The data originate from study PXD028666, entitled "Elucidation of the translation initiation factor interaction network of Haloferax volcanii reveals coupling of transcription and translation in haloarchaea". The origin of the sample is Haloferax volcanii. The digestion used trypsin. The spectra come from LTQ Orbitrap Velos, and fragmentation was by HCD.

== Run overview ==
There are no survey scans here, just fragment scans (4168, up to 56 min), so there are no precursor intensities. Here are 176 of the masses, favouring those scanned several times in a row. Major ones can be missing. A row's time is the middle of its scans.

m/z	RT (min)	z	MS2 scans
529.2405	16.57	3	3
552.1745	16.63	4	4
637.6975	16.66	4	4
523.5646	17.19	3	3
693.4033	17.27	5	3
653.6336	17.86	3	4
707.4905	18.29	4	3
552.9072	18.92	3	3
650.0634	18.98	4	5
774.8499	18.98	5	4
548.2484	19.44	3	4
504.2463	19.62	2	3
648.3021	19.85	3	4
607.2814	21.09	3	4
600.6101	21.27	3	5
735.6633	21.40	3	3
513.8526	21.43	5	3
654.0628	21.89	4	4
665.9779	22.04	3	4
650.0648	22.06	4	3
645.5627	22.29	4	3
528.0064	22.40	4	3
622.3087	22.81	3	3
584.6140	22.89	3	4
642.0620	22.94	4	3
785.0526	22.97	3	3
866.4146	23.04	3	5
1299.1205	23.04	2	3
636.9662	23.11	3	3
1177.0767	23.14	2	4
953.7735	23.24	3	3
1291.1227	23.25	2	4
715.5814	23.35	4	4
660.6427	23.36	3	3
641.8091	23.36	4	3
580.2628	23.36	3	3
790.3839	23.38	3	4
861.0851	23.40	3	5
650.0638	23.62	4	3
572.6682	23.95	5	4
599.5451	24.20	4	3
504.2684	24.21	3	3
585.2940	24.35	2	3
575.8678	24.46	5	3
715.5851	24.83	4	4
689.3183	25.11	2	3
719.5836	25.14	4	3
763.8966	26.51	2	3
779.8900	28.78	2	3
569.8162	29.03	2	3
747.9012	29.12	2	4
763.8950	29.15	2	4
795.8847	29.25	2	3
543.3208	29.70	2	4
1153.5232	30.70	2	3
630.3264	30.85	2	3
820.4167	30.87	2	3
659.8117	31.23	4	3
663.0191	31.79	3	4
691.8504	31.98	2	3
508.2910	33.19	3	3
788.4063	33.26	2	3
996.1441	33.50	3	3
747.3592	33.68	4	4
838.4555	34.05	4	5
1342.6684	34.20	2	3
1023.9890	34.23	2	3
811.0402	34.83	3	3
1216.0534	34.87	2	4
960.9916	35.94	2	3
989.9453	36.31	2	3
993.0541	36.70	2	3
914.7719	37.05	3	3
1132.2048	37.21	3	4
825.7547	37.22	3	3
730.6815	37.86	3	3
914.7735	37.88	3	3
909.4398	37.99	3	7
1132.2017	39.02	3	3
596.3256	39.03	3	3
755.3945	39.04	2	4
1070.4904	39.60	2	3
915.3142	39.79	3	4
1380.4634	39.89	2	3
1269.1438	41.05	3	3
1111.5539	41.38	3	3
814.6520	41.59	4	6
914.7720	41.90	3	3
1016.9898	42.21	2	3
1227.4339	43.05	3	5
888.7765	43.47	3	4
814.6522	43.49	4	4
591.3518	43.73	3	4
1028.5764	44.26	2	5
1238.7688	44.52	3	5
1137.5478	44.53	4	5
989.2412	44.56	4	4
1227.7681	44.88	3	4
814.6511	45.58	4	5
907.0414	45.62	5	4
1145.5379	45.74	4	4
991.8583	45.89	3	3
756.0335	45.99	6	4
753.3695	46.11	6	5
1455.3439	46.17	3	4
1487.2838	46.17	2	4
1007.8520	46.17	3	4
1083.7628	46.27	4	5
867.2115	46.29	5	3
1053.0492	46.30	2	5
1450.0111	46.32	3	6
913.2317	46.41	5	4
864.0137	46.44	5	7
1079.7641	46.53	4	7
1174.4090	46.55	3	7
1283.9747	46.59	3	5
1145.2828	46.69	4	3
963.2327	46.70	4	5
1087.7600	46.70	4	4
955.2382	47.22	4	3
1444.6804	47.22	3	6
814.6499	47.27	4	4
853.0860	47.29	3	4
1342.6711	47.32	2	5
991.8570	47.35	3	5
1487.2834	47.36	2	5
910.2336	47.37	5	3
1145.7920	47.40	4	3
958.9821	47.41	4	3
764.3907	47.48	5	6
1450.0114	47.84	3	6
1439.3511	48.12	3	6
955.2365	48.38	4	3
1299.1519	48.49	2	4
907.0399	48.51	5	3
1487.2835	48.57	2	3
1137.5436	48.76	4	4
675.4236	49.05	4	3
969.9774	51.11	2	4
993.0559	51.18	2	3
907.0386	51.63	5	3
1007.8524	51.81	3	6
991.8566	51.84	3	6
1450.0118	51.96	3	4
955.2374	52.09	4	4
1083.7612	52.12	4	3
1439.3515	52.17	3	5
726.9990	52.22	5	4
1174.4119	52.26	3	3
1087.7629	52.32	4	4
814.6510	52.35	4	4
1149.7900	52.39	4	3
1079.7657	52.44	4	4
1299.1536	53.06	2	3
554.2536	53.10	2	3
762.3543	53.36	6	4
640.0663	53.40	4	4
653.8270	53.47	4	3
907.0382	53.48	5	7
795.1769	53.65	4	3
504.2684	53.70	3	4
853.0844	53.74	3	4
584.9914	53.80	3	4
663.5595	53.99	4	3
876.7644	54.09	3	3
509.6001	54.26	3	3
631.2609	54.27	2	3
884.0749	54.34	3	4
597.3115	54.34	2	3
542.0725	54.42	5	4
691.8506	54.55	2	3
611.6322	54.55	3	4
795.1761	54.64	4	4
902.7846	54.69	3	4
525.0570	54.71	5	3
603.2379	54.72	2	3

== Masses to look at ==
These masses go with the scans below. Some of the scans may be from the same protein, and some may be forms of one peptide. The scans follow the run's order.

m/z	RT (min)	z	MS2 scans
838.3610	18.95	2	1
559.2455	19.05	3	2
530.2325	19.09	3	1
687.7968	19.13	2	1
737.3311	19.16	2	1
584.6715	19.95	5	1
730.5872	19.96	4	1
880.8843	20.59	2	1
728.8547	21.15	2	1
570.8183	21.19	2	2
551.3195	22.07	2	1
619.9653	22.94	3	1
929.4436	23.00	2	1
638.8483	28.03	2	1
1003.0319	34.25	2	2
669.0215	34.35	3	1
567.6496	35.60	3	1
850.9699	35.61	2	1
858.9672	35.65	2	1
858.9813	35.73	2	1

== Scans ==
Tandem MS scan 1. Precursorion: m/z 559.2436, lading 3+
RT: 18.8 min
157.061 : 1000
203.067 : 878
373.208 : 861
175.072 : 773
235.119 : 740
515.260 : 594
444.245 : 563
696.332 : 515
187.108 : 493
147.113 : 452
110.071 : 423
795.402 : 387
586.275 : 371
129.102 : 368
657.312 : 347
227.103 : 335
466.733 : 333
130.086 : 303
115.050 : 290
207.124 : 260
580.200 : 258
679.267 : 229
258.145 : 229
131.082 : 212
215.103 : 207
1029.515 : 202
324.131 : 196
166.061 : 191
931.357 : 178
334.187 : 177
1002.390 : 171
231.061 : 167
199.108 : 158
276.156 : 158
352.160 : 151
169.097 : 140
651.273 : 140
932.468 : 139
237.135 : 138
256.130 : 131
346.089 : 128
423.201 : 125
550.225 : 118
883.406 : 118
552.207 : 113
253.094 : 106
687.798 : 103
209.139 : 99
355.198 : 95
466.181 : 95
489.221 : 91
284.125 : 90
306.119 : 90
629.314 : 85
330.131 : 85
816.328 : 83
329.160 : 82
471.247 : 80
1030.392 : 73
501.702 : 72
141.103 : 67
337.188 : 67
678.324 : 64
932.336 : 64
Proposed peptide: SDVDDDPHVHDAPEK
Conf.: 99%
Protein: NAD(P)H-dependent oxidoreductase subunit E (JK351_03005, A0A8T5CJ66)
Labelled peaks: {"110.071": "immonium H", "129.102": "y1-H2O", "130.086": "y1-NH3", "141.103": "AP-CO internal", "147.113": "y1", "169.097": "AP internal", "175.072": "a2", "187.108": "y3(2+)", "199.108": "PE-CO internal", "203.067": "b2", "207.124": "PH-CO internal", "209.139": "HV-CO internal", "215.103": "DV internal", "227.103": "PE internal", "231.061": "DD internal", "235.119": "PH internal", "237.135": "HV internal", "253.094": "HD internal", "258.145": "y2-H2O", "276.156": "y2", "284.125": "b3-H2O", "324.131": "HDA internal", "330.131": "DVD internal", "334.187": "PHV internal", "346.089": "DDD internal", "352.160": "VHD internal", "355.198": "y3-H2O", "373.208": "y3", "423.201": "VHDA internal", "444.245": "y4", "466.733": "y8(2+)", "471.247": "PHVH internal", "489.221": "HVHD internal", "515.260": "y9(2+)", "550.225": "b10-H2O(2+)", "586.275": "PHVHD internal", "657.312": "PHVHDA internal", "678.324": "y6-H2O", "687.798": "y12(2+)", "696.332": "y6", "795.402": "y7", "932.468": "y8", "1029.515": "y9"}

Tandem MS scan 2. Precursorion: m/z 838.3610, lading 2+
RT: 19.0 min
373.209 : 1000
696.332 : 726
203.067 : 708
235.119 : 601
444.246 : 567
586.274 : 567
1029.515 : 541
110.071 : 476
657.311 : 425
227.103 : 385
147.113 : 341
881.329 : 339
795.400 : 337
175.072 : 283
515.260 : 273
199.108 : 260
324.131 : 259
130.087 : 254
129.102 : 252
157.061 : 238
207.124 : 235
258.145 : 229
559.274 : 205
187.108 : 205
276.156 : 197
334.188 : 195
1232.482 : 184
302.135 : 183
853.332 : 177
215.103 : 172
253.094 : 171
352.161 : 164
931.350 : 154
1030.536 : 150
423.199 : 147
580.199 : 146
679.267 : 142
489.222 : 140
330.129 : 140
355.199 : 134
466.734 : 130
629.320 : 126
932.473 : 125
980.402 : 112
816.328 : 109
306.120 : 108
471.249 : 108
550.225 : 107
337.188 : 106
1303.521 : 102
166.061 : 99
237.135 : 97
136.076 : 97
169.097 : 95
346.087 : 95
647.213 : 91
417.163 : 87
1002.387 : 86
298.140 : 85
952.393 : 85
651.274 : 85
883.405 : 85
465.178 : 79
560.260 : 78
Same neutral mass as scan 1, at another charge and at about the same time. Recurring here: that scan's y2, y3, y4, y6, y7, y8(2+), y9 and y9(2+).
Proposed peptide: SDVDDDPHVHDAPEK
Conf.: 99%
Protein: NAD(P)H-dependent oxidoreductase subunit E (JK351_03005, A0A8T5CJ66)
Labelled peaks: {"110.071": "immonium H", "129.102": "y1-H2O", "130.087": "y1-NH3", "147.113": "y1", "169.097": "AP internal", "175.072": "a2", "187.108": "DV-CO internal", "199.108": "PE-CO internal", "203.067": "b2", "207.124": "PH-CO internal", "215.103": "DV internal", "227.103": "PE internal", "235.119": "PH internal", "237.135": "HV internal", "253.094": "HD internal", "258.145": "y2-H2O", "276.156": "y2", "298.140": "APE internal", "302.135": "b3", "324.131": "HDA internal", "330.129": "DVD internal", "334.188": "PHV internal", "346.087": "DDD internal", "352.161": "VHD internal", "355.199": "y3-H2O", "373.209": "y3", "417.163": "b4", "423.199": "VHDA internal", "444.246": "y4", "466.734": "y8(2+)", "471.249": "PHVH internal", "489.222": "HVHD internal", "515.260": "y9(2+)", "550.225": "b10-H2O(2+)", "559.274": "y5", "586.274": "PHVHD internal", "647.213": "b6", "657.311": "PHVHDA internal", "696.332": "y6", "795.400": "y7", "853.332": "a8", "881.329": "b8", "980.402": "b9", "1029.515": "y9", "1232.482": "b11", "1303.521": "b12"}

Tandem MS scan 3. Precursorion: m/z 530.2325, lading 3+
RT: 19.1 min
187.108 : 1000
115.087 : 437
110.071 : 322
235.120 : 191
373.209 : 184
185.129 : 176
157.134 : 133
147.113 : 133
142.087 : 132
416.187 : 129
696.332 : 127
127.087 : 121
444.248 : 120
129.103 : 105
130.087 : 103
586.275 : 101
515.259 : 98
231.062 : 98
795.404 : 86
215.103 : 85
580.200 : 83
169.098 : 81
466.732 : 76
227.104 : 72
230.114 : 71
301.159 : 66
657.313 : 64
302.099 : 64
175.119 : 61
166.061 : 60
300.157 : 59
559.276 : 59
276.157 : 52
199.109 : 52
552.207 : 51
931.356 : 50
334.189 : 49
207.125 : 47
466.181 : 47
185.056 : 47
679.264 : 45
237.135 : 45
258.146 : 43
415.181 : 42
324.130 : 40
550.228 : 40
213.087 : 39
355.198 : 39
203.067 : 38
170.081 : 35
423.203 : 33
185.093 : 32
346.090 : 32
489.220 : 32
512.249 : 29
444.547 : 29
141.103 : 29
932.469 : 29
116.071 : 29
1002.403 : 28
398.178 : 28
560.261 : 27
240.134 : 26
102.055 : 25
Relative to scan 2, this peptide measures about 87.03 Da lighter. The peaks in common include that scan's y2, y3, y4, y5, y6, y7, y8(2+) and y9(2+). Shifted by that mass: scan 2's b3 to 215.103 (b2 here).
Proposed peptide: DVDDDPHVHDAPEK
Conf.: 99%
Protein: NAD(P)H-dependent oxidoreductase subunit E (JK351_03005, A0A8T5CJ66)
Labelled peaks: {"102.055": "immonium E", "110.071": "immonium H", "129.103": "y1-H2O", "130.087": "y1-NH3", "141.103": "AP-CO internal", "147.113": "y1", "169.098": "AP internal", "185.093": "DP-CO internal", "187.108": "y3(2+)", "199.109": "PE-CO internal", "203.067": "DD-CO internal", "207.125": "PH-CO internal", "213.087": "DP internal", "215.103": "b2", "227.104": "PE internal", "231.062": "DD internal", "235.120": "PH internal", "237.135": "HV internal", "258.146": "y2-H2O", "276.157": "y2", "324.130": "HDA internal", "334.189": "PHV internal", "346.090": "DDD internal", "355.198": "y3-H2O", "373.209": "y3", "423.203": "VHDA internal", "444.248": "y4", "466.732": "y8(2+)", "489.220": "HVHD internal", "515.259": "y9(2+)", "559.276": "y5", "586.275": "PHVHD internal", "657.313": "PHVHDA internal", "696.332": "y6", "795.404": "y7", "932.469": "y8"}

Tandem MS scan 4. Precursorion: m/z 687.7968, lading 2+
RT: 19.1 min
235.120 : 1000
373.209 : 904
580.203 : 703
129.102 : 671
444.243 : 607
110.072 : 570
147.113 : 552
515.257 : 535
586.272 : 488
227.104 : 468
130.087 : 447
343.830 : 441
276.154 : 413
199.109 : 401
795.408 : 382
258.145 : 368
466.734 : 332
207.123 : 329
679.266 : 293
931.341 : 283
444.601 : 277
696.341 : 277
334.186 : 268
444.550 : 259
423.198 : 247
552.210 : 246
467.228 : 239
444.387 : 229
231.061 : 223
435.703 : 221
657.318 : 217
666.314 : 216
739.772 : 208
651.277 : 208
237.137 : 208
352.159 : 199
Relative to scan 3, this peptide measures about 214.10 Da lighter. The peaks in common include that scan's y1, y2, y3, y4, y6, y7, y8(2+) and y9(2+).
Proposed peptide: DDDPHVHDAPEK
Conf.: 99%
Protein: NAD(P)H-dependent oxidoreductase subunit E (JK351_03005, A0A8T5CJ66)
Labelled peaks: {"110.072": "immonium H", "129.102": "y1-H2O", "130.087": "y1-NH3", "147.113": "y1", "199.109": "PE-CO internal", "207.123": "PH-CO internal", "227.104": "PE internal", "231.061": "b2", "235.120": "PH internal", "237.137": "HV internal", "258.145": "y2-H2O", "276.154": "y2", "334.186": "PHV internal", "373.209": "y3", "423.198": "VHDA internal", "444.243": "y4", "466.734": "y8(2+)", "515.257": "y9(2+)", "580.203": "b5", "586.272": "PHVHD internal", "651.277": "a6", "679.266": "b6", "696.341": "y6", "795.408": "y7", "931.341": "b8"}

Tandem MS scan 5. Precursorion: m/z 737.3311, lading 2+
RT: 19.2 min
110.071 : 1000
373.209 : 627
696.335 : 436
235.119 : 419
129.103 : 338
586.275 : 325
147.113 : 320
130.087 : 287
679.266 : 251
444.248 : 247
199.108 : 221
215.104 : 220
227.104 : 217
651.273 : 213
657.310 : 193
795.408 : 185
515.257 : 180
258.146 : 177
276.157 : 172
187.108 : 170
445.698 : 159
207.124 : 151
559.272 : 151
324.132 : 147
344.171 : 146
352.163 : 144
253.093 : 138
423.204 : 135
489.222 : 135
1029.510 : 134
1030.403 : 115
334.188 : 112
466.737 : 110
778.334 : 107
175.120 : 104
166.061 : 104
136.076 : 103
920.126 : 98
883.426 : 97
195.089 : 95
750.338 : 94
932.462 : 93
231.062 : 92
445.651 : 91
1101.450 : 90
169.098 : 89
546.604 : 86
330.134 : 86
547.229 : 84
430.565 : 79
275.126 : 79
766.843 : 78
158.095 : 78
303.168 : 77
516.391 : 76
Against scan 4, this peptide measures about 99.07 Da heavier. Recurring here: that scan's y1, y2, y3, y4, y6, y7, y8(2+) and y9(2+). Shifted by that mass: that scan's b2 to 330.134 (b3 here), b5 to 679.266 (b6 here), b6 to 778.334 (b7 here), b8 to 1030.403 (b9 here).
Proposed peptide: VDDDPHVHDAPEK
Conf.: 99%
Protein: NAD(P)H-dependent oxidoreductase subunit E (JK351_03005, A0A8T5CJ66)
Labelled peaks: {"110.071": "immonium H", "129.103": "y1-H2O", "130.087": "y1-NH3", "147.113": "y1", "169.098": "AP internal", "187.108": "a2", "199.108": "PE-CO internal", "207.124": "PH-CO internal", "215.104": "b2", "227.104": "PE internal", "231.062": "DD internal", "235.119": "PH internal", "253.093": "HD internal", "258.146": "y2-H2O", "276.157": "y2", "324.132": "HDA internal", "330.134": "b3", "334.188": "PHV internal", "352.163": "VHD internal", "373.209": "y3", "444.248": "y4", "466.737": "y8(2+)", "489.222": "HVHD internal", "515.257": "y9(2+)", "559.272": "y5", "586.275": "PHVHD internal", "651.273": "a6", "657.310": "PHVHDA internal", "679.266": "b6", "696.335": "y6", "778.334": "b7", "795.408": "y7", "932.462": "y8", "1029.510": "y9", "1030.403": "b9", "1101.450": "b10"}

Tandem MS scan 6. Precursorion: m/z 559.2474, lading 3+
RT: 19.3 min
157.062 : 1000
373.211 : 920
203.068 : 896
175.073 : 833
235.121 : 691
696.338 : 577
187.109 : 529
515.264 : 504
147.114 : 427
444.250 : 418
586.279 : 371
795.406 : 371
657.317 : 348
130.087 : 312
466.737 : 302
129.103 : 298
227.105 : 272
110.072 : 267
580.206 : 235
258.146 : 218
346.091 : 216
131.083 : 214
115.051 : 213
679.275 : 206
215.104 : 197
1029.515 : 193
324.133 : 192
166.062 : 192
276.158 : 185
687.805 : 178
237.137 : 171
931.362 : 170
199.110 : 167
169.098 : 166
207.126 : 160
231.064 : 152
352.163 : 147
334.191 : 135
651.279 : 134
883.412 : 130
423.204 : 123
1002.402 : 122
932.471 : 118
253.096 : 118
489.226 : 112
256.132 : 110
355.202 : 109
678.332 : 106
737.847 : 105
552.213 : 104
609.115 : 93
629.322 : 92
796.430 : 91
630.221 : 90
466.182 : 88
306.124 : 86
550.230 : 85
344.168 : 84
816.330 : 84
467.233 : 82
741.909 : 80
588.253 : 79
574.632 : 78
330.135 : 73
The same precursor as scan 1 and at about the same time. The peaks in common include scan 1's y4, y6, y7, y8, y8(2+), y9, y9(2+) and y12(2+).
Proposed peptide: SDVDDDPHVHDAPEK
Conf.: 99%
Protein: NAD(P)H-dependent oxidoreductase subunit E (JK351_03005, A0A8T5CJ66)
Labelled peaks: {"110.072": "immonium H", "129.103": "y1-H2O", "130.087": "y1-NH3", "147.114": "y1", "169.098": "AP internal", "175.073": "a2", "187.109": "y3(2+)", "199.110": "PE-CO internal", "203.068": "b2", "207.126": "PH-CO internal", "215.104": "DV internal", "227.105": "PE internal", "231.064": "DD internal", "235.121": "PH internal", "237.137": "HV internal", "253.096": "HD internal", "258.146": "y2-H2O", "276.158": "y2", "324.133": "HDA internal", "330.135": "DVD internal", "334.191": "PHV internal", "346.091": "DDD internal", "352.163": "VHD internal", "355.202": "y3-H2O", "373.211": "y3", "423.204": "VHDA internal", "444.250": "y4", "466.737": "y8(2+)", "489.226": "HVHD internal", "515.264": "y9(2+)", "550.230": "b10-H2O(2+)", "586.279": "PHVHD internal", "657.317": "PHVHDA internal", "678.332": "y6-H2O", "687.805": "y12(2+)", "696.338": "y6", "795.406": "y7", "932.471": "y8", "1029.515": "y9"}

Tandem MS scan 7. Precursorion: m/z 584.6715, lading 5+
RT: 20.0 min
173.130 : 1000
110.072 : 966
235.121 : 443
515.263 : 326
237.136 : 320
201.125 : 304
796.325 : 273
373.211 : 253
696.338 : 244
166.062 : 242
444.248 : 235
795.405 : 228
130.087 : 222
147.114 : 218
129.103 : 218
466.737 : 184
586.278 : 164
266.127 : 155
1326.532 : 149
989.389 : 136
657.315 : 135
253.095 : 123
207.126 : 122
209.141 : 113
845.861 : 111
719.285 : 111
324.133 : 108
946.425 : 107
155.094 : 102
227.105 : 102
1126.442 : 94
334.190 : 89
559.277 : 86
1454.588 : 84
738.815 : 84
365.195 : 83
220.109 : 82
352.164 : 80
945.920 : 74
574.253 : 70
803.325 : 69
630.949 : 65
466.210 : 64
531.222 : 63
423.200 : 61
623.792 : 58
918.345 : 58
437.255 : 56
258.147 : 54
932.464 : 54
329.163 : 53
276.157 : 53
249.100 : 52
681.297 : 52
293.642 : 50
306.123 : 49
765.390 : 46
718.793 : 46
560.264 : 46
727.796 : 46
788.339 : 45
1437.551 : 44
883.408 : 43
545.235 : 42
Compared with scan 6, the neutral mass is about 1243.60 Da heavier. Recurring here: that scan's y2, y3, y4, y6, y7, y8, y8(2+) and y9(2+).
Proposed peptide: SLVHQAEHADRSDVDDDPHVHDAPEK
Conf.: 90%
Protein: NAD(P)H-dependent oxidoreductase subunit E (JK351_03005, A0A8T5CJ66)
Labelled peaks: {"110.072": "immonium H", "129.103": "y1-H2O", "130.087": "y1-NH3", "147.114": "y1", "173.130": "a2", "201.125": "b2", "207.126": "PH-CO internal", "209.141": "VH-CO internal", "227.105": "PE internal", "235.121": "PH internal", "237.136": "VH internal", "253.095": "HD internal", "258.147": "y2-H2O", "266.127": "HQ internal", "276.157": "y2", "324.133": "HAD internal", "334.190": "PHV internal", "352.164": "VHD internal", "365.195": "VHQ internal", "373.211": "y3", "423.200": "VHDA internal", "437.255": "b4", "444.248": "y4", "466.210": "HQAE internal", "466.737": "y8(2+)", "515.263": "y9(2+)", "559.277": "y5", "586.278": "PHVHD internal", "630.949": "b17(3+)", "657.315": "PHVHDA internal", "696.338": "y6", "765.390": "b7", "795.405": "y7", "932.464": "y8", "945.920": "b17(2+)", "946.425": "b17(2+) 13C"}

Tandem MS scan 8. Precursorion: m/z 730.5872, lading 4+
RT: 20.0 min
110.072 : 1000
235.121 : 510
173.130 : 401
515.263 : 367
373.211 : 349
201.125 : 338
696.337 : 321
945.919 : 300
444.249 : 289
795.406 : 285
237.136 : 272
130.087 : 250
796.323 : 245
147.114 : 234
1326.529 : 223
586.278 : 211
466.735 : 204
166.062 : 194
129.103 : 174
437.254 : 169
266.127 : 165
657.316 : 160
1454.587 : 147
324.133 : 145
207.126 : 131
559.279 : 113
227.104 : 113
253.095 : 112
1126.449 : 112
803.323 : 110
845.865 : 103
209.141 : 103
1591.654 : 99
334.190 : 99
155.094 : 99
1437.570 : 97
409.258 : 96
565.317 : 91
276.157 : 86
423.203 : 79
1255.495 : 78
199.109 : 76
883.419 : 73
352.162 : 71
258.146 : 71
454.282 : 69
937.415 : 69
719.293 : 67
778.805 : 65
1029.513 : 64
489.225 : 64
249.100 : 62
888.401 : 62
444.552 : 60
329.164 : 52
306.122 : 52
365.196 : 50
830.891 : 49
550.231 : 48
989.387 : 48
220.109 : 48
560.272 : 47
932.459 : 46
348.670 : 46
Same neutral mass as scan 7, in a different charge state and at about the same time. Recurring here: scan 7's y3, y4, y5, y6, y7, y8, y8(2+) and y9(2+).
Proposed peptide: SLVHQAEHADRSDVDDDPHVHDAPEK
Conf.: 99%
Protein: NAD(P)H-dependent oxidoreductase subunit E (JK351_03005, A0A8T5CJ66)
Labelled peaks: {"110.072": "immonium H", "129.103": "y1-H2O", "130.087": "y1-NH3", "147.114": "y1", "173.130": "a2", "199.109": "PE-CO internal", "201.125": "b2", "207.126": "PH-CO internal", "209.141": "VH-CO internal", "227.104": "PE internal", "235.121": "PH internal", "237.136": "VH internal", "253.095": "HD internal", "258.146": "y2-H2O", "266.127": "HQ internal", "276.157": "y2", "324.133": "HAD internal", "334.190": "PHV internal", "348.670": "y6(2+)", "352.162": "VHD internal", "365.196": "VHQ internal", "373.211": "y3", "409.258": "a4", "423.203": "VHDA internal", "437.254": "b4", "444.249": "y4", "444.552": "b12(3+)", "466.735": "y8(2+)", "489.225": "HVHD internal", "515.263": "y9(2+)", "559.279": "y5", "565.317": "b5", "586.278": "PHVHD internal", "657.316": "b12-H2O(2+)", "696.337": "y6", "795.406": "y7", "830.891": "b15(2+)", "888.401": "b16(2+)", "932.459": "y8", "937.415": "b17-NH3(2+)", "945.919": "b17(2+)", "1029.513": "y9"}

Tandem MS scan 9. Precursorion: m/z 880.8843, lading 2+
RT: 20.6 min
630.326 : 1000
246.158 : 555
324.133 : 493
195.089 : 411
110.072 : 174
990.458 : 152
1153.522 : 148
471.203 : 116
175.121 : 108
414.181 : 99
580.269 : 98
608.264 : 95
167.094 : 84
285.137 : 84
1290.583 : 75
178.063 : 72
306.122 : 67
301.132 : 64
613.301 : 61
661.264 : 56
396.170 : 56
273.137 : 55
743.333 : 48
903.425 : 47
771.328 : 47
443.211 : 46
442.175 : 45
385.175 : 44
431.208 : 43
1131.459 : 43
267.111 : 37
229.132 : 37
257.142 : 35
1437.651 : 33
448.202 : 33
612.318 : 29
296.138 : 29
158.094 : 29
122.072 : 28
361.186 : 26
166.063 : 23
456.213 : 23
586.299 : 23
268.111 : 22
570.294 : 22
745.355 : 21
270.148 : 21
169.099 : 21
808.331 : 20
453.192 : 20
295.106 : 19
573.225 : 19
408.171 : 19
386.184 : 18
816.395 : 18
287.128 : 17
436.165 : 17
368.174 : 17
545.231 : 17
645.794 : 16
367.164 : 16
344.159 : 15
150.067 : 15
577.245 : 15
Proposed peptide: GHEFHYSSADPATDAR
Conf.: 99%
Protein: Cobyrinate a,c-diamide synthase (cbiA, A0A384L560)
Labelled peaks: {"110.072": "immonium H", "158.094": "y1-NH3", "167.094": "a2", "169.099": "PA internal", "175.121": "y1", "195.089": "b2", "229.132": "y2-NH3", "246.158": "y2", "257.142": "FH-CO internal", "267.111": "HE internal", "270.148": "PAT internal", "273.137": "HY-CO internal", "285.137": "FH internal", "296.138": "a3", "301.132": "HY internal", "306.122": "b3-H2O", "324.133": "b3", "344.159": "y3-NH3", "361.186": "y3", "385.175": "DPAT internal", "396.170": "HEF-H2O internal", "414.181": "HEF internal", "443.211": "y9-H2O(2+)", "448.202": "FHY internal", "453.192": "b4-H2O", "456.213": "PATDA internal", "471.203": "b4", "577.245": "EFHY internal", "580.269": "a5", "608.264": "b5", "612.318": "y6-H2O", "613.301": "y6-NH3", "630.326": "y6", "645.794": "y12(2+)", "743.333": "a6", "745.355": "y7", "771.328": "b6", "816.395": "y8", "903.425": "y9", "990.458": "y10", "1131.459": "b10", "1153.522": "y11", "1290.583": "y12", "1437.651": "y13"}

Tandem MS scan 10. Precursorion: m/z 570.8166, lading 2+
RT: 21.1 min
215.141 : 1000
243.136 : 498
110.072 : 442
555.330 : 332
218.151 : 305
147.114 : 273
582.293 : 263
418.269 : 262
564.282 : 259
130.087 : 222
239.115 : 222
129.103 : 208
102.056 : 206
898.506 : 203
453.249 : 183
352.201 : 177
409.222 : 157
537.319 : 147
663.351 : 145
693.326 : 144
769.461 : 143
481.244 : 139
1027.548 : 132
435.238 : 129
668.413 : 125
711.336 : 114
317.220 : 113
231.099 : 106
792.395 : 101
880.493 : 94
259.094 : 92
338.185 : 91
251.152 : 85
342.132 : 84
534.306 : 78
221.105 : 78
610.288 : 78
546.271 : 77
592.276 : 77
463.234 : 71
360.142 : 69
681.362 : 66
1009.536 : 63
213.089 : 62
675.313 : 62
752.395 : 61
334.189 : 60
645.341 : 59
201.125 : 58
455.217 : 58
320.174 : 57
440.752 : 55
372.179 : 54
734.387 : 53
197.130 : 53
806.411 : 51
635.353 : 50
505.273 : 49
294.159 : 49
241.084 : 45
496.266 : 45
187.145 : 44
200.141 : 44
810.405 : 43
Proposed peptide: LEETLHTVAK
Conf.: 99%
Protein: NAD(P)H-dependent oxidoreductase subunit E (JK351_03005, A0A8T5CJ66)
Labelled peaks: {"102.056": "immonium E", "110.072": "immonium H", "129.103": "y1-H2O", "130.087": "y1-NH3", "147.114": "y1", "200.141": "y2-H2O", "201.125": "y2-NH3", "213.089": "ET-H2O internal", "215.141": "a2", "218.151": "y2", "221.105": "HT-H2O internal", "231.099": "ET internal", "239.115": "HT internal", "241.084": "EE-H2O internal", "243.136": "b2", "251.152": "LH internal", "259.094": "EE internal", "317.220": "y3", "320.174": "HTV-H2O internal", "334.189": "TLH-H2O internal", "338.185": "HTV internal", "342.132": "EET-H2O internal", "352.201": "TLH internal", "360.142": "EET internal", "372.179": "b3", "409.222": "HTVA internal", "418.269": "y4", "440.752": "y8-H2O(2+)", "453.249": "TLHT internal", "455.217": "b4-H2O", "481.244": "ETLH internal", "505.273": "y9-H2O(2+)", "537.319": "y5-H2O", "555.330": "y5", "668.413": "y6", "769.461": "y7", "806.411": "b7-H2O", "880.493": "y8-H2O", "898.506": "y8", "1009.536": "y9-H2O", "1027.548": "y9"}

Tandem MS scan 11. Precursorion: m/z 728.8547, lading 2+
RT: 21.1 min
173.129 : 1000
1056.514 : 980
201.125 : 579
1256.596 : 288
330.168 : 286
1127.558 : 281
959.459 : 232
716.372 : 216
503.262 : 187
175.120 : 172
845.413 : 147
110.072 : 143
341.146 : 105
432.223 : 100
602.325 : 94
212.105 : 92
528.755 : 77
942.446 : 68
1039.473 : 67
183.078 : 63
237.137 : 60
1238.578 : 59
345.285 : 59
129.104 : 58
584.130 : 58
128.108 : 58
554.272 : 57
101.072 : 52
Proposed peptide: TVEAPNENVAQER
Conf.: 99%
Protein: Large ribosomal subunit protein eL20 (rpl18a, A0A558GAD4)
Labelled peaks: {"101.072": "immonium Q", "173.129": "a2", "175.120": "y1", "201.125": "b2", "212.105": "PN internal", "330.168": "b3", "341.146": "PNE internal", "432.223": "y3", "503.262": "y4", "528.755": "y9(2+)", "602.325": "y5", "716.372": "y6", "845.413": "y7", "959.459": "y8", "1056.514": "y9", "1127.558": "y10", "1238.578": "y11-H2O", "1256.596": "y11"}

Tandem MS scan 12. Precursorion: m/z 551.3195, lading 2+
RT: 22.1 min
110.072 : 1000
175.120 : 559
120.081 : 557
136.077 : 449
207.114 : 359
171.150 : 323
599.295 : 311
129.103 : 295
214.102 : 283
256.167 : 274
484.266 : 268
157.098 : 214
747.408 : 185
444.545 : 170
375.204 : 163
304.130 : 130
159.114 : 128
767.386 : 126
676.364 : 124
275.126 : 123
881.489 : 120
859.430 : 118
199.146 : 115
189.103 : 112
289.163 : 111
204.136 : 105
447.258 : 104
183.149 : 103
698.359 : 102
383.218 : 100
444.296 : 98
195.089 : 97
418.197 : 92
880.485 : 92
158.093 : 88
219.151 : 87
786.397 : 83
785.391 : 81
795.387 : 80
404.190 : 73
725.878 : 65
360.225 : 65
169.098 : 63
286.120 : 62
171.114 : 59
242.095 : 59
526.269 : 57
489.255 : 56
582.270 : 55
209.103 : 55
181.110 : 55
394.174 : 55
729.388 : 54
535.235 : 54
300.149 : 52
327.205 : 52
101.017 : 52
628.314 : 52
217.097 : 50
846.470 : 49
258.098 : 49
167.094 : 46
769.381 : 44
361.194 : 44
Proposed peptide: GVVVAGTASGVGK
Conf.: 99%
Protein: Cobyrinate a,c-diamide synthase (cbiA, A0A384L560)
Labelled peaks: {"129.103": "a2", "157.098": "b2", "204.136": "y2", "256.167": "b3", "360.225": "y4", "447.258": "y5", "676.364": "y8", "729.388": "y9-H2O", "747.408": "y9", "846.470": "y10", "880.485": "b11-H2O"}

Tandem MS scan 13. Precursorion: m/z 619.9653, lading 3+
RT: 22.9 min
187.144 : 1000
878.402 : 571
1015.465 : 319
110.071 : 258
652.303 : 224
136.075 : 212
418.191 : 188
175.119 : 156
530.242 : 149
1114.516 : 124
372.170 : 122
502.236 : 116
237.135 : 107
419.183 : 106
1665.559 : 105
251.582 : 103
Proposed peptide: TLGTYAHVHPESGAFDR
Conf.: 90%
Protein: Cobyrinate a,c-diamide synthase (cbiA, A0A384L560)
Labelled peaks: {"110.071": "immonium H", "136.075": "immonium Y", "175.119": "y1", "187.144": "a2", "237.135": "HV internal", "372.170": "YAH internal", "652.303": "y6", "878.402": "y8", "1015.465": "y9", "1114.516": "y10"}

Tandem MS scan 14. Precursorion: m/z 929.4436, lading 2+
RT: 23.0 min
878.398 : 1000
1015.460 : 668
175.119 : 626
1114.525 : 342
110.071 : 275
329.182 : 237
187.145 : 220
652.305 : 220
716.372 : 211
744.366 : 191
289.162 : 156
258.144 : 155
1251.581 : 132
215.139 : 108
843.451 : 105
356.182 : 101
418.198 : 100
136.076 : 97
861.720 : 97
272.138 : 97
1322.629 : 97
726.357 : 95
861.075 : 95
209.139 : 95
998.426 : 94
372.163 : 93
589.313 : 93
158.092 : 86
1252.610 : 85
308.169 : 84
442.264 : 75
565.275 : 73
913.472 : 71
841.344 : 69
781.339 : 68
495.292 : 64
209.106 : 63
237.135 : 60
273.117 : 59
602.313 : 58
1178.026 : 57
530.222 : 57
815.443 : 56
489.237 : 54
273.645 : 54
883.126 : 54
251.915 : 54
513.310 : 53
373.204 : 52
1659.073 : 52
Same neutral mass as scan 13, in a different charge state and at about the same time. Recurring here: scan 13's y1, y6, y8, y9 and y10.
Proposed peptide: TLGTYAHVHPESGAFDR
Conf.: 99%
Protein: Cobyrinate a,c-diamide synthase (cbiA, A0A384L560)
Labelled peaks: {"110.071": "immonium H", "136.076": "immonium Y", "158.092": "y1-NH3", "175.119": "y1", "187.145": "a2", "209.139": "HV-CO internal", "215.139": "b2", "237.135": "HV internal", "272.138": "y2-H2O", "273.117": "y2-NH3", "308.169": "AHV internal", "373.204": "b4", "565.275": "y5", "652.305": "y6", "716.372": "a7", "726.357": "b7-H2O", "744.366": "b7", "781.339": "y7", "878.398": "y8", "998.426": "y9-NH3", "1015.460": "y9", "1114.525": "y10", "1251.581": "y11", "1322.629": "y12"}

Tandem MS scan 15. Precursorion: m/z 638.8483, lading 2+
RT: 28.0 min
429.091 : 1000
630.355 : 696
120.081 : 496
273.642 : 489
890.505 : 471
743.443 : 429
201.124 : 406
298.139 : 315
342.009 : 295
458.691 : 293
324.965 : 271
Proposed peptide: VESAFIGVTTPR
Conf.: 90%
Protein: NAD(P)H-dependent oxidoreductase subunit E (JK351_03005, A0A8T5CJ66)
Labelled peaks: {"120.081": "immonium F", "201.124": "a2", "298.139": "b3-H2O", "630.355": "y6", "743.443": "y7", "890.505": "y8"}

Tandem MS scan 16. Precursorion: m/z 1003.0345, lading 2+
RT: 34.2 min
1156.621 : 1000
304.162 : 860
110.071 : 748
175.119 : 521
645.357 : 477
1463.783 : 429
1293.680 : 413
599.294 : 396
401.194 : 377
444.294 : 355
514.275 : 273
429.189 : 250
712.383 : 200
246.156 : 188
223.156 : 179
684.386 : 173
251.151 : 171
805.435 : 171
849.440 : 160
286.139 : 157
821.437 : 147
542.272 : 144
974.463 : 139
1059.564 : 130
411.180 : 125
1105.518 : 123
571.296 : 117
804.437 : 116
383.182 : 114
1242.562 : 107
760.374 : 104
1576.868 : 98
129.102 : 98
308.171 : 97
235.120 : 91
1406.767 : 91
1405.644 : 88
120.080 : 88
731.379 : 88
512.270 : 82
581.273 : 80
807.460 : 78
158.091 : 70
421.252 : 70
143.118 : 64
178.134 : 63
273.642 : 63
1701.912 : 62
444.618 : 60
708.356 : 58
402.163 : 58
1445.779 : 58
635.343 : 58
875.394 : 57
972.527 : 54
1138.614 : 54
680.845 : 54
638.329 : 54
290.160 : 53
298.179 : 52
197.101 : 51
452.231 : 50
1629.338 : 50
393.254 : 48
Proposed peptide: FGSHLGIHPSLVDLLDER
Conf.: 90%
Protein: NAD(P)H-dependent oxidoreductase subunit E (JK351_03005, A0A8T5CJ66)
Labelled peaks: {"110.071": "immonium H", "120.080": "immonium F", "158.091": "y1-NH3", "175.119": "y1", "223.156": "HL-CO internal", "235.120": "HP internal", "251.151": "HL internal", "304.162": "y2", "308.171": "HLG internal", "401.194": "a4", "402.163": "y3-NH3", "411.180": "b4-H2O", "429.189": "b4", "512.270": "PSLVD internal", "514.275": "a5", "542.272": "b5", "571.296": "a6", "599.294": "b6", "645.357": "y5", "680.845": "b13(2+)", "684.386": "a7", "712.383": "b7", "760.374": "y6", "821.437": "a8", "849.440": "b8", "972.527": "y8", "1059.564": "y9", "1138.614": "y10-H2O", "1156.621": "y10", "1293.680": "y11", "1406.767": "y12", "1445.779": "y13-H2O", "1463.783": "y13", "1576.868": "y14", "1701.912": "b16"}

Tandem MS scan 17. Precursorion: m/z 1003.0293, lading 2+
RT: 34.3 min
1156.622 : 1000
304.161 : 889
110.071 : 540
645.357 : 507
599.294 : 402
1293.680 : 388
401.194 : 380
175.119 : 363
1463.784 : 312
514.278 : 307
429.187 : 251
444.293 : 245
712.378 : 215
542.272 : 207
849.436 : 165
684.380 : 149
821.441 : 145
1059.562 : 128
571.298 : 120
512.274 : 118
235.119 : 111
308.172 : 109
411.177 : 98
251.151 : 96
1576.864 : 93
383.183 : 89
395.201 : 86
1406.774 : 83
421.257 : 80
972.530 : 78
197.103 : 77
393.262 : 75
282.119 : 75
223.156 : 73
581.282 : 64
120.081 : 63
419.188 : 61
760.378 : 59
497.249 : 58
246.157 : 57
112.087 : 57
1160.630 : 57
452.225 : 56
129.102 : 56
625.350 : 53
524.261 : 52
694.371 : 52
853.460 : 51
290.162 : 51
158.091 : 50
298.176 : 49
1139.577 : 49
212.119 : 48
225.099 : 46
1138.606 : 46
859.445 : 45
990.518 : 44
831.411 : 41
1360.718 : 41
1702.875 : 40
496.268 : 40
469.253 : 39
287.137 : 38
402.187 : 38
The same precursor as scan 16 and at about the same time. Recurring here: scan 16's y6, y8, y9, y10, y11, y12, y13 and y14.
Proposed peptide: FGSHLGIHPSLVDLLDER
Conf.: 99%
Protein: NAD(P)H-dependent oxidoreductase subunit E (JK351_03005, A0A8T5CJ66)
Labelled peaks: {"110.071": "immonium H", "112.087": "immonium R-NH3", "120.081": "immonium F", "158.091": "y1-NH3", "175.119": "y1", "197.103": "SH-CO internal", "223.156": "HL-CO internal", "225.099": "SH internal", "235.119": "HP internal", "251.151": "HL internal", "282.119": "GSH internal", "287.137": "y2-NH3", "298.176": "PSL internal", "304.161": "y2", "308.172": "HLG internal", "395.201": "GSHL internal", "401.194": "a4", "411.177": "b4-H2O", "419.188": "y3", "421.257": "HLGI internal", "429.187": "b4", "512.274": "PSLVD internal", "514.278": "a5", "524.261": "b5-H2O", "542.272": "b5", "571.298": "a6", "581.282": "b6-H2O", "599.294": "b6", "645.357": "y5", "684.380": "a7", "694.371": "b7-H2O", "712.378": "b7", "760.378": "y6", "821.441": "a8", "849.436": "b8", "859.445": "y7", "972.530": "y8", "1059.562": "y9", "1138.606": "y10-H2O", "1156.622": "y10", "1293.680": "y11", "1406.774": "y12", "1463.784": "y13", "1576.864": "y14"}

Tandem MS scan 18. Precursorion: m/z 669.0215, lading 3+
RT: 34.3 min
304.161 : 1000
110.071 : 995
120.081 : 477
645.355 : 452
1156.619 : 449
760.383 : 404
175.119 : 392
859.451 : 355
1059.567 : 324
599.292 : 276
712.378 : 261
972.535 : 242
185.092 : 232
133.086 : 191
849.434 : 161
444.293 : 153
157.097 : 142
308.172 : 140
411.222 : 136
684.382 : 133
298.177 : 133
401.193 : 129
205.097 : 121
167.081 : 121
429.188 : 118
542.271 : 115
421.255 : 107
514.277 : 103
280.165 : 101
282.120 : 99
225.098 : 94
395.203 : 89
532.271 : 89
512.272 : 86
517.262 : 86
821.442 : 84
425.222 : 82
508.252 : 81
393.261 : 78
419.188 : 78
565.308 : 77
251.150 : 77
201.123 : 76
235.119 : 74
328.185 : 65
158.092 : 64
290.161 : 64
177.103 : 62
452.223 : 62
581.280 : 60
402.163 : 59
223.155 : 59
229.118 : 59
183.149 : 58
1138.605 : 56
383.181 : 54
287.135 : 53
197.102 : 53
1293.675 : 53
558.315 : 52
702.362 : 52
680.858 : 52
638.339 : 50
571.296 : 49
Same neutral mass as scan 17, in a different charge state and at about the same time. The peaks in common include that scan's y3, y5, y6, y7, y8, y9, y10 and y11.
Proposed peptide: FGSHLGIHPSLVDLLDER
Conf.: 99%
Protein: NAD(P)H-dependent oxidoreductase subunit E (JK351_03005, A0A8T5CJ66)
Labelled peaks: {"110.071": "immonium H", "120.081": "immonium F", "157.097": "PS-CO internal", "158.092": "y1-NH3", "167.081": "PS-H2O internal", "175.119": "y1", "177.103": "a2", "185.092": "PS internal", "197.102": "SH-CO internal", "201.123": "SL internal", "205.097": "b2", "223.155": "HL-CO internal", "225.098": "SH internal", "229.118": "DL internal", "235.119": "HP internal", "251.150": "HL internal", "280.165": "PSL-H2O internal", "282.120": "GSH internal", "287.135": "y2-NH3", "298.177": "PSL internal", "304.161": "y2", "308.172": "HLG internal", "328.185": "LVD internal", "395.203": "GSHL internal", "401.193": "a4", "402.163": "y3-NH3", "419.188": "y3", "421.255": "HLGI internal", "425.222": "b8(2+)", "429.188": "b4", "512.272": "PSLVD internal", "514.277": "a5", "517.262": "b10(2+)", "532.271": "y4", "542.271": "b5", "571.296": "a6", "581.280": "b6-H2O", "599.292": "b6", "638.339": "y11-H2O(2+)", "645.355": "y5", "680.858": "b13(2+)", "684.382": "a7", "712.378": "b7", "760.383": "y6", "821.442": "a8", "849.434": "b8", "859.451": "y7", "972.535": "y8", "1059.567": "y9", "1138.605": "y10-H2O", "1156.619": "y10", "1293.675": "y11"}

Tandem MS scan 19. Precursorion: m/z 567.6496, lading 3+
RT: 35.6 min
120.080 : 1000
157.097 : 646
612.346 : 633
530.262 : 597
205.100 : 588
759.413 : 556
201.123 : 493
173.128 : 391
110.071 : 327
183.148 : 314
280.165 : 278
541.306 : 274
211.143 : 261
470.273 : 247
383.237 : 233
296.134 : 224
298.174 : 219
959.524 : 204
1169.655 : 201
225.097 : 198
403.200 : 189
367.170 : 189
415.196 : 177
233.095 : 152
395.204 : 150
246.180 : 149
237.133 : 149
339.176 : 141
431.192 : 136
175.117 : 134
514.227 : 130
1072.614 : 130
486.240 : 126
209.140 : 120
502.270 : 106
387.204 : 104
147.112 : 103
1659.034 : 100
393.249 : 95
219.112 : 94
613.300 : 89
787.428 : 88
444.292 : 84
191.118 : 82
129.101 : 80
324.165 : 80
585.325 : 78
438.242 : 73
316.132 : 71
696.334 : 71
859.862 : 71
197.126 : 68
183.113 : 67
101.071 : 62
Proposed peptide: TMTVVPLSLFAASHVK
Conf.: 99%
Protein: NAD(P)H-dependent oxidoreductase subunit E (JK351_03005, A0A8T5CJ66)
Labelled peaks: {"110.071": "immonium H", "120.080": "immonium F", "129.101": "y1-H2O", "147.112": "y1", "173.128": "TV-CO internal", "183.113": "TV-H2O internal", "183.148": "PL-CO internal", "191.118": "FA-CO internal", "197.126": "VP internal", "201.123": "TV internal", "205.100": "a2", "209.140": "HV-CO internal", "211.143": "PL internal", "219.112": "FA internal", "225.097": "SH internal", "233.095": "b2", "237.133": "HV internal", "246.180": "y2", "280.165": "PLS-H2O internal", "296.134": "ASH internal", "298.174": "PLS internal", "316.132": "b3-H2O", "324.165": "SHV internal", "367.170": "AASH internal", "383.237": "y3", "395.204": "ASHV internal", "415.196": "b4-H2O", "470.273": "y4", "541.306": "y5", "612.346": "y6", "759.413": "y7", "959.524": "y9", "1072.614": "y10", "1169.655": "y11"}

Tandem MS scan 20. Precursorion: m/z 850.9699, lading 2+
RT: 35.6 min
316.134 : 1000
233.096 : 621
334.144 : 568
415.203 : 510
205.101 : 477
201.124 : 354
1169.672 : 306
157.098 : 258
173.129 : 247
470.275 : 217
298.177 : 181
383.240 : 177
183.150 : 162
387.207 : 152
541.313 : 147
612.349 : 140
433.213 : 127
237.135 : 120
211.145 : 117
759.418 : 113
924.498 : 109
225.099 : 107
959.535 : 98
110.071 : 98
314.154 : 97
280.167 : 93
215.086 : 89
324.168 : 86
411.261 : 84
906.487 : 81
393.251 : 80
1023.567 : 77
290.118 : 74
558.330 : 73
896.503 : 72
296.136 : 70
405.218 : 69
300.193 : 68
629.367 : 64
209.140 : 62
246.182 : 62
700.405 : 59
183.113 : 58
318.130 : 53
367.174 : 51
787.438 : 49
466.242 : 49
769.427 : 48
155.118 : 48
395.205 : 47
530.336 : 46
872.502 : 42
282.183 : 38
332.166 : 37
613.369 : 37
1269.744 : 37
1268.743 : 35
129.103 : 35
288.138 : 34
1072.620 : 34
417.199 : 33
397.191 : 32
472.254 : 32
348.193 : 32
Same neutral mass as scan 19, in a different charge state and at about the same time. Recurring here: scan 19's y3, y4, y5, y6, y7, y9, y10 and y11.
Proposed peptide: TMTVVPLSLFAASHVK
Conf.: 99%
Protein: NAD(P)H-dependent oxidoreductase subunit E (JK351_03005, A0A8T5CJ66)
Labelled peaks: {"110.071": "immonium H", "129.103": "y1-H2O", "173.129": "TV-CO internal", "183.113": "TV-H2O internal", "183.150": "PL-CO internal", "201.124": "TV internal", "205.101": "a2", "209.140": "HV-CO internal", "211.145": "PL internal", "215.086": "b2-H2O", "225.099": "SH internal", "233.096": "b2", "237.135": "HV internal", "246.182": "y2", "280.167": "PLS-H2O internal", "282.183": "TVV-H2O internal", "296.136": "ASH internal", "298.177": "PLS internal", "300.193": "TVV internal", "314.154": "MTV-H2O internal", "316.134": "b3-H2O", "324.168": "SHV internal", "332.166": "MTV internal", "334.144": "b3", "348.193": "SLF internal", "367.174": "AASH internal", "383.240": "y3", "395.205": "ASHV internal", "405.218": "a4", "411.261": "PLSL internal", "415.203": "b4-H2O", "433.213": "b4", "470.275": "y4", "541.313": "y5", "558.330": "PLSLF internal", "612.349": "y6", "629.367": "PLSLFA internal", "759.418": "y7", "872.502": "y8", "959.535": "y9", "1072.620": "y10", "1169.672": "y11", "1268.743": "y12", "1269.744": "y12 13C"}

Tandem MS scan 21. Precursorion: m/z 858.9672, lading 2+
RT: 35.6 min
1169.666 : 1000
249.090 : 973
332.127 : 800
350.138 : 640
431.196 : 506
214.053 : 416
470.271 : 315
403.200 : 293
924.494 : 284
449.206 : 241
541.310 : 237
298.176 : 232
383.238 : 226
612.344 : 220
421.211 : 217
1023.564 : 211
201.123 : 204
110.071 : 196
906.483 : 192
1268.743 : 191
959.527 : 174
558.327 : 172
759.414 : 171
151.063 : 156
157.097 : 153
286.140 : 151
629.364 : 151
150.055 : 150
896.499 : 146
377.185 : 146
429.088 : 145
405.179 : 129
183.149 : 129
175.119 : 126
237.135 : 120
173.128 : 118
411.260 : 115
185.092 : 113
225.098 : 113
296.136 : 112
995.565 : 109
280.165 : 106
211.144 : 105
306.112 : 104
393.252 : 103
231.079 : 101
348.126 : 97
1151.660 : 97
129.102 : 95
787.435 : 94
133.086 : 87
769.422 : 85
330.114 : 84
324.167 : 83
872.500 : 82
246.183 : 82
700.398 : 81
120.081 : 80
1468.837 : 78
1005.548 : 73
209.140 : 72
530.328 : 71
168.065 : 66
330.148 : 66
Relative to scan 19, the neutral mass is about 15.99 Da heavier. Shared peaks include scan 19's y2, y3, y4, y5, y6, y7, y9 and y11. Shifted by that mass: that scan's b2 to 249.090.
Proposed peptide: TM(ox)TVVPLSLFAASHVK
Conf.: 99%
Protein: NAD(P)H-dependent oxidoreductase subunit E (JK351_03005, A0A8T5CJ66)
Labelled peaks: {"110.071": "immonium H", "120.081": "immonium F", "129.102": "y1-H2O", "173.128": "TV-CO internal", "183.149": "PL-CO internal", "185.092": "b2-CH4SO", "201.123": "TV internal", "209.140": "HV-CO internal", "211.144": "PL internal", "225.098": "SH internal", "231.079": "b2-H2O", "237.135": "HV internal", "246.183": "y2", "249.090": "b2", "280.165": "PLS-H2O internal", "286.140": "b3-CH4SO", "296.136": "ASH internal", "298.176": "PLS internal", "324.167": "SHV internal", "332.127": "b3-H2O", "350.138": "b3", "377.185": "FAAS internal", "383.238": "y3", "411.260": "PLSL internal", "421.211": "a4", "431.196": "b4-H2O", "449.206": "b4", "470.271": "y4", "541.310": "y5", "558.327": "PLSLF internal", "612.344": "y6", "629.364": "PLSLFA internal", "759.414": "y7", "872.500": "y8", "959.527": "y9", "1151.660": "y11-H2O", "1169.666": "y11", "1268.743": "y12", "1468.837": "y14"}

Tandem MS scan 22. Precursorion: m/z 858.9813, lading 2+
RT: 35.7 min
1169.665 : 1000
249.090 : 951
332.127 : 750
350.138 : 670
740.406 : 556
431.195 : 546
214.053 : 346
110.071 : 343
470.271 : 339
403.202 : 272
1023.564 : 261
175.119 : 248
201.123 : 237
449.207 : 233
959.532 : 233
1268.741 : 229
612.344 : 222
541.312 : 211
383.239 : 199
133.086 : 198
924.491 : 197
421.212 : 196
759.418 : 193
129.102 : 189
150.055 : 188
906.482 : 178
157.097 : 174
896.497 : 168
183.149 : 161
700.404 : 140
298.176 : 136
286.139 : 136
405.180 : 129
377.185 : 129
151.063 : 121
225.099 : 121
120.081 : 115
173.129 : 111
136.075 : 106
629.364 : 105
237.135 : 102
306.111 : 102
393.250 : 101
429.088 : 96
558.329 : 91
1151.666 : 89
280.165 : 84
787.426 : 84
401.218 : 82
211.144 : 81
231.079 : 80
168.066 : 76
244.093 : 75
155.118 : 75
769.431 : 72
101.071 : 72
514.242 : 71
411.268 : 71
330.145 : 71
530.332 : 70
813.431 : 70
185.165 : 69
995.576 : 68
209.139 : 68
The same precursor as scan 21 and at about the same time. Shared peaks include scan 21's y3, y4, y5, y6, y7, y9, y11 and y12.
Proposed peptide: TM(ox)TVVPLSLFAASHVK
Conf.: 90%
Protein: NAD(P)H-dependent oxidoreductase subunit E (JK351_03005, A0A8T5CJ66)
Labelled peaks: {"110.071": "immonium H", "120.081": "immonium F", "129.102": "y1-H2O", "173.129": "TV-CO internal", "183.149": "PL-CO internal", "201.123": "TV internal", "209.139": "HV-CO internal", "211.144": "PL internal", "225.099": "SH internal", "231.079": "b2-H2O", "237.135": "HV internal", "249.090": "b2", "280.165": "PLS-H2O internal", "286.139": "b3-CH4SO", "298.176": "PLS internal", "332.127": "b3-H2O", "350.138": "b3", "383.239": "y3", "421.212": "a4", "431.195": "b4-H2O", "449.207": "b4", "470.271": "y4", "541.312": "y5", "558.329": "PLSLF internal", "612.344": "y6", "629.364": "PLSLFA internal", "740.406": "b7-H2O", "759.418": "y7", "959.532": "y9", "1151.666": "y11-H2O", "1169.665": "y11", "1268.741": "y12"}

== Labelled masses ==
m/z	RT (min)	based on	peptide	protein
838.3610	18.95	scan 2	SDVDDDPHVHDAPEK	NAD(P)H-dependent oxidoreductase subunit E (A0A8T5CJ66)
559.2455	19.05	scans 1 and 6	SDVDDDPHVHDAPEK	NAD(P)H-dependent oxidoreductase subunit E (A0A8T5CJ66)
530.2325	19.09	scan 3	DVDDDPHVHDAPEK	NAD(P)H-dependent oxidoreductase subunit E (A0A8T5CJ66)
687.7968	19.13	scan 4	DDDPHVHDAPEK	NAD(P)H-dependent oxidoreductase subunit E (A0A8T5CJ66)
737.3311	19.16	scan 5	VDDDPHVHDAPEK	NAD(P)H-dependent oxidoreductase subunit E (A0A8T5CJ66)
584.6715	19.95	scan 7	SLVHQAEHADRSDVDDDPHVHDAPEK	NAD(P)H-dependent oxidoreductase subunit E (A0A8T5CJ66)
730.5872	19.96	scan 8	SLVHQAEHADRSDVDDDPHVHDAPEK	NAD(P)H-dependent oxidoreductase subunit E (A0A8T5CJ66)
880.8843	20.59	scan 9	GHEFHYSSADPATDAR	cbiA
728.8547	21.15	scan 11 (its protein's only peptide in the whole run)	TVEAPNENVAQER	rpl18a (rests on one peptide)
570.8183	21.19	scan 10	LEETLHTVAK	NAD(P)H-dependent oxidoreductase subunit E (A0A8T5CJ66)
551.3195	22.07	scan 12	GVVVAGTASGVGK	cbiA
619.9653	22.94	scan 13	TLGTYAHVHPESGAFDR	cbiA
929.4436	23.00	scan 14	TLGTYAHVHPESGAFDR	cbiA
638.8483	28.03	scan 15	VESAFIGVTTPR	NAD(P)H-dependent oxidoreductase subunit E (A0A8T5CJ66)
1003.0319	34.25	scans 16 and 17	FGSHLGIHPSLVDLLDER	NAD(P)H-dependent oxidoreductase subunit E (A0A8T5CJ66)
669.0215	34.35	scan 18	FGSHLGIHPSLVDLLDER	NAD(P)H-dependent oxidoreductase subunit E (A0A8T5CJ66)
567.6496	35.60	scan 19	TMTVVPLSLFAASHVK	NAD(P)H-dependent oxidoreductase subunit E (A0A8T5CJ66)
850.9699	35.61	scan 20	TMTVVPLSLFAASHVK	NAD(P)H-dependent oxidoreductase subunit E (A0A8T5CJ66)
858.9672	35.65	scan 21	TM(ox)TVVPLSLFAASHVK	NAD(P)H-dependent oxidoreductase subunit E (A0A8T5CJ66)
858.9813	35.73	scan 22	TM(ox)TVVPLSLFAASHVK	NAD(P)H-dependent oxidoreductase subunit E (A0A8T5CJ66)

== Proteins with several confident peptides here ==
- Scans 1, 2, 3, 4, 5, 6, 7, 8, 10, 15, 16, 17, 18, 19, 20, 21 and 22: 9 peptides of NAD(P)H-dependent oxidoreductase subunit E (JK351_03005, A0A8T5CJ66). These scans cover residues 71-86, 107-124, 175-196 and 291-316 of its 406 residues.
- Scans 9, 12, 13 and 14: 3 peptides of Cobyrinate a,c-diamide synthase (cbiA, A0A384L560). These scans cover residues 3-15, 382-397 and 419-435 of its 442 residues.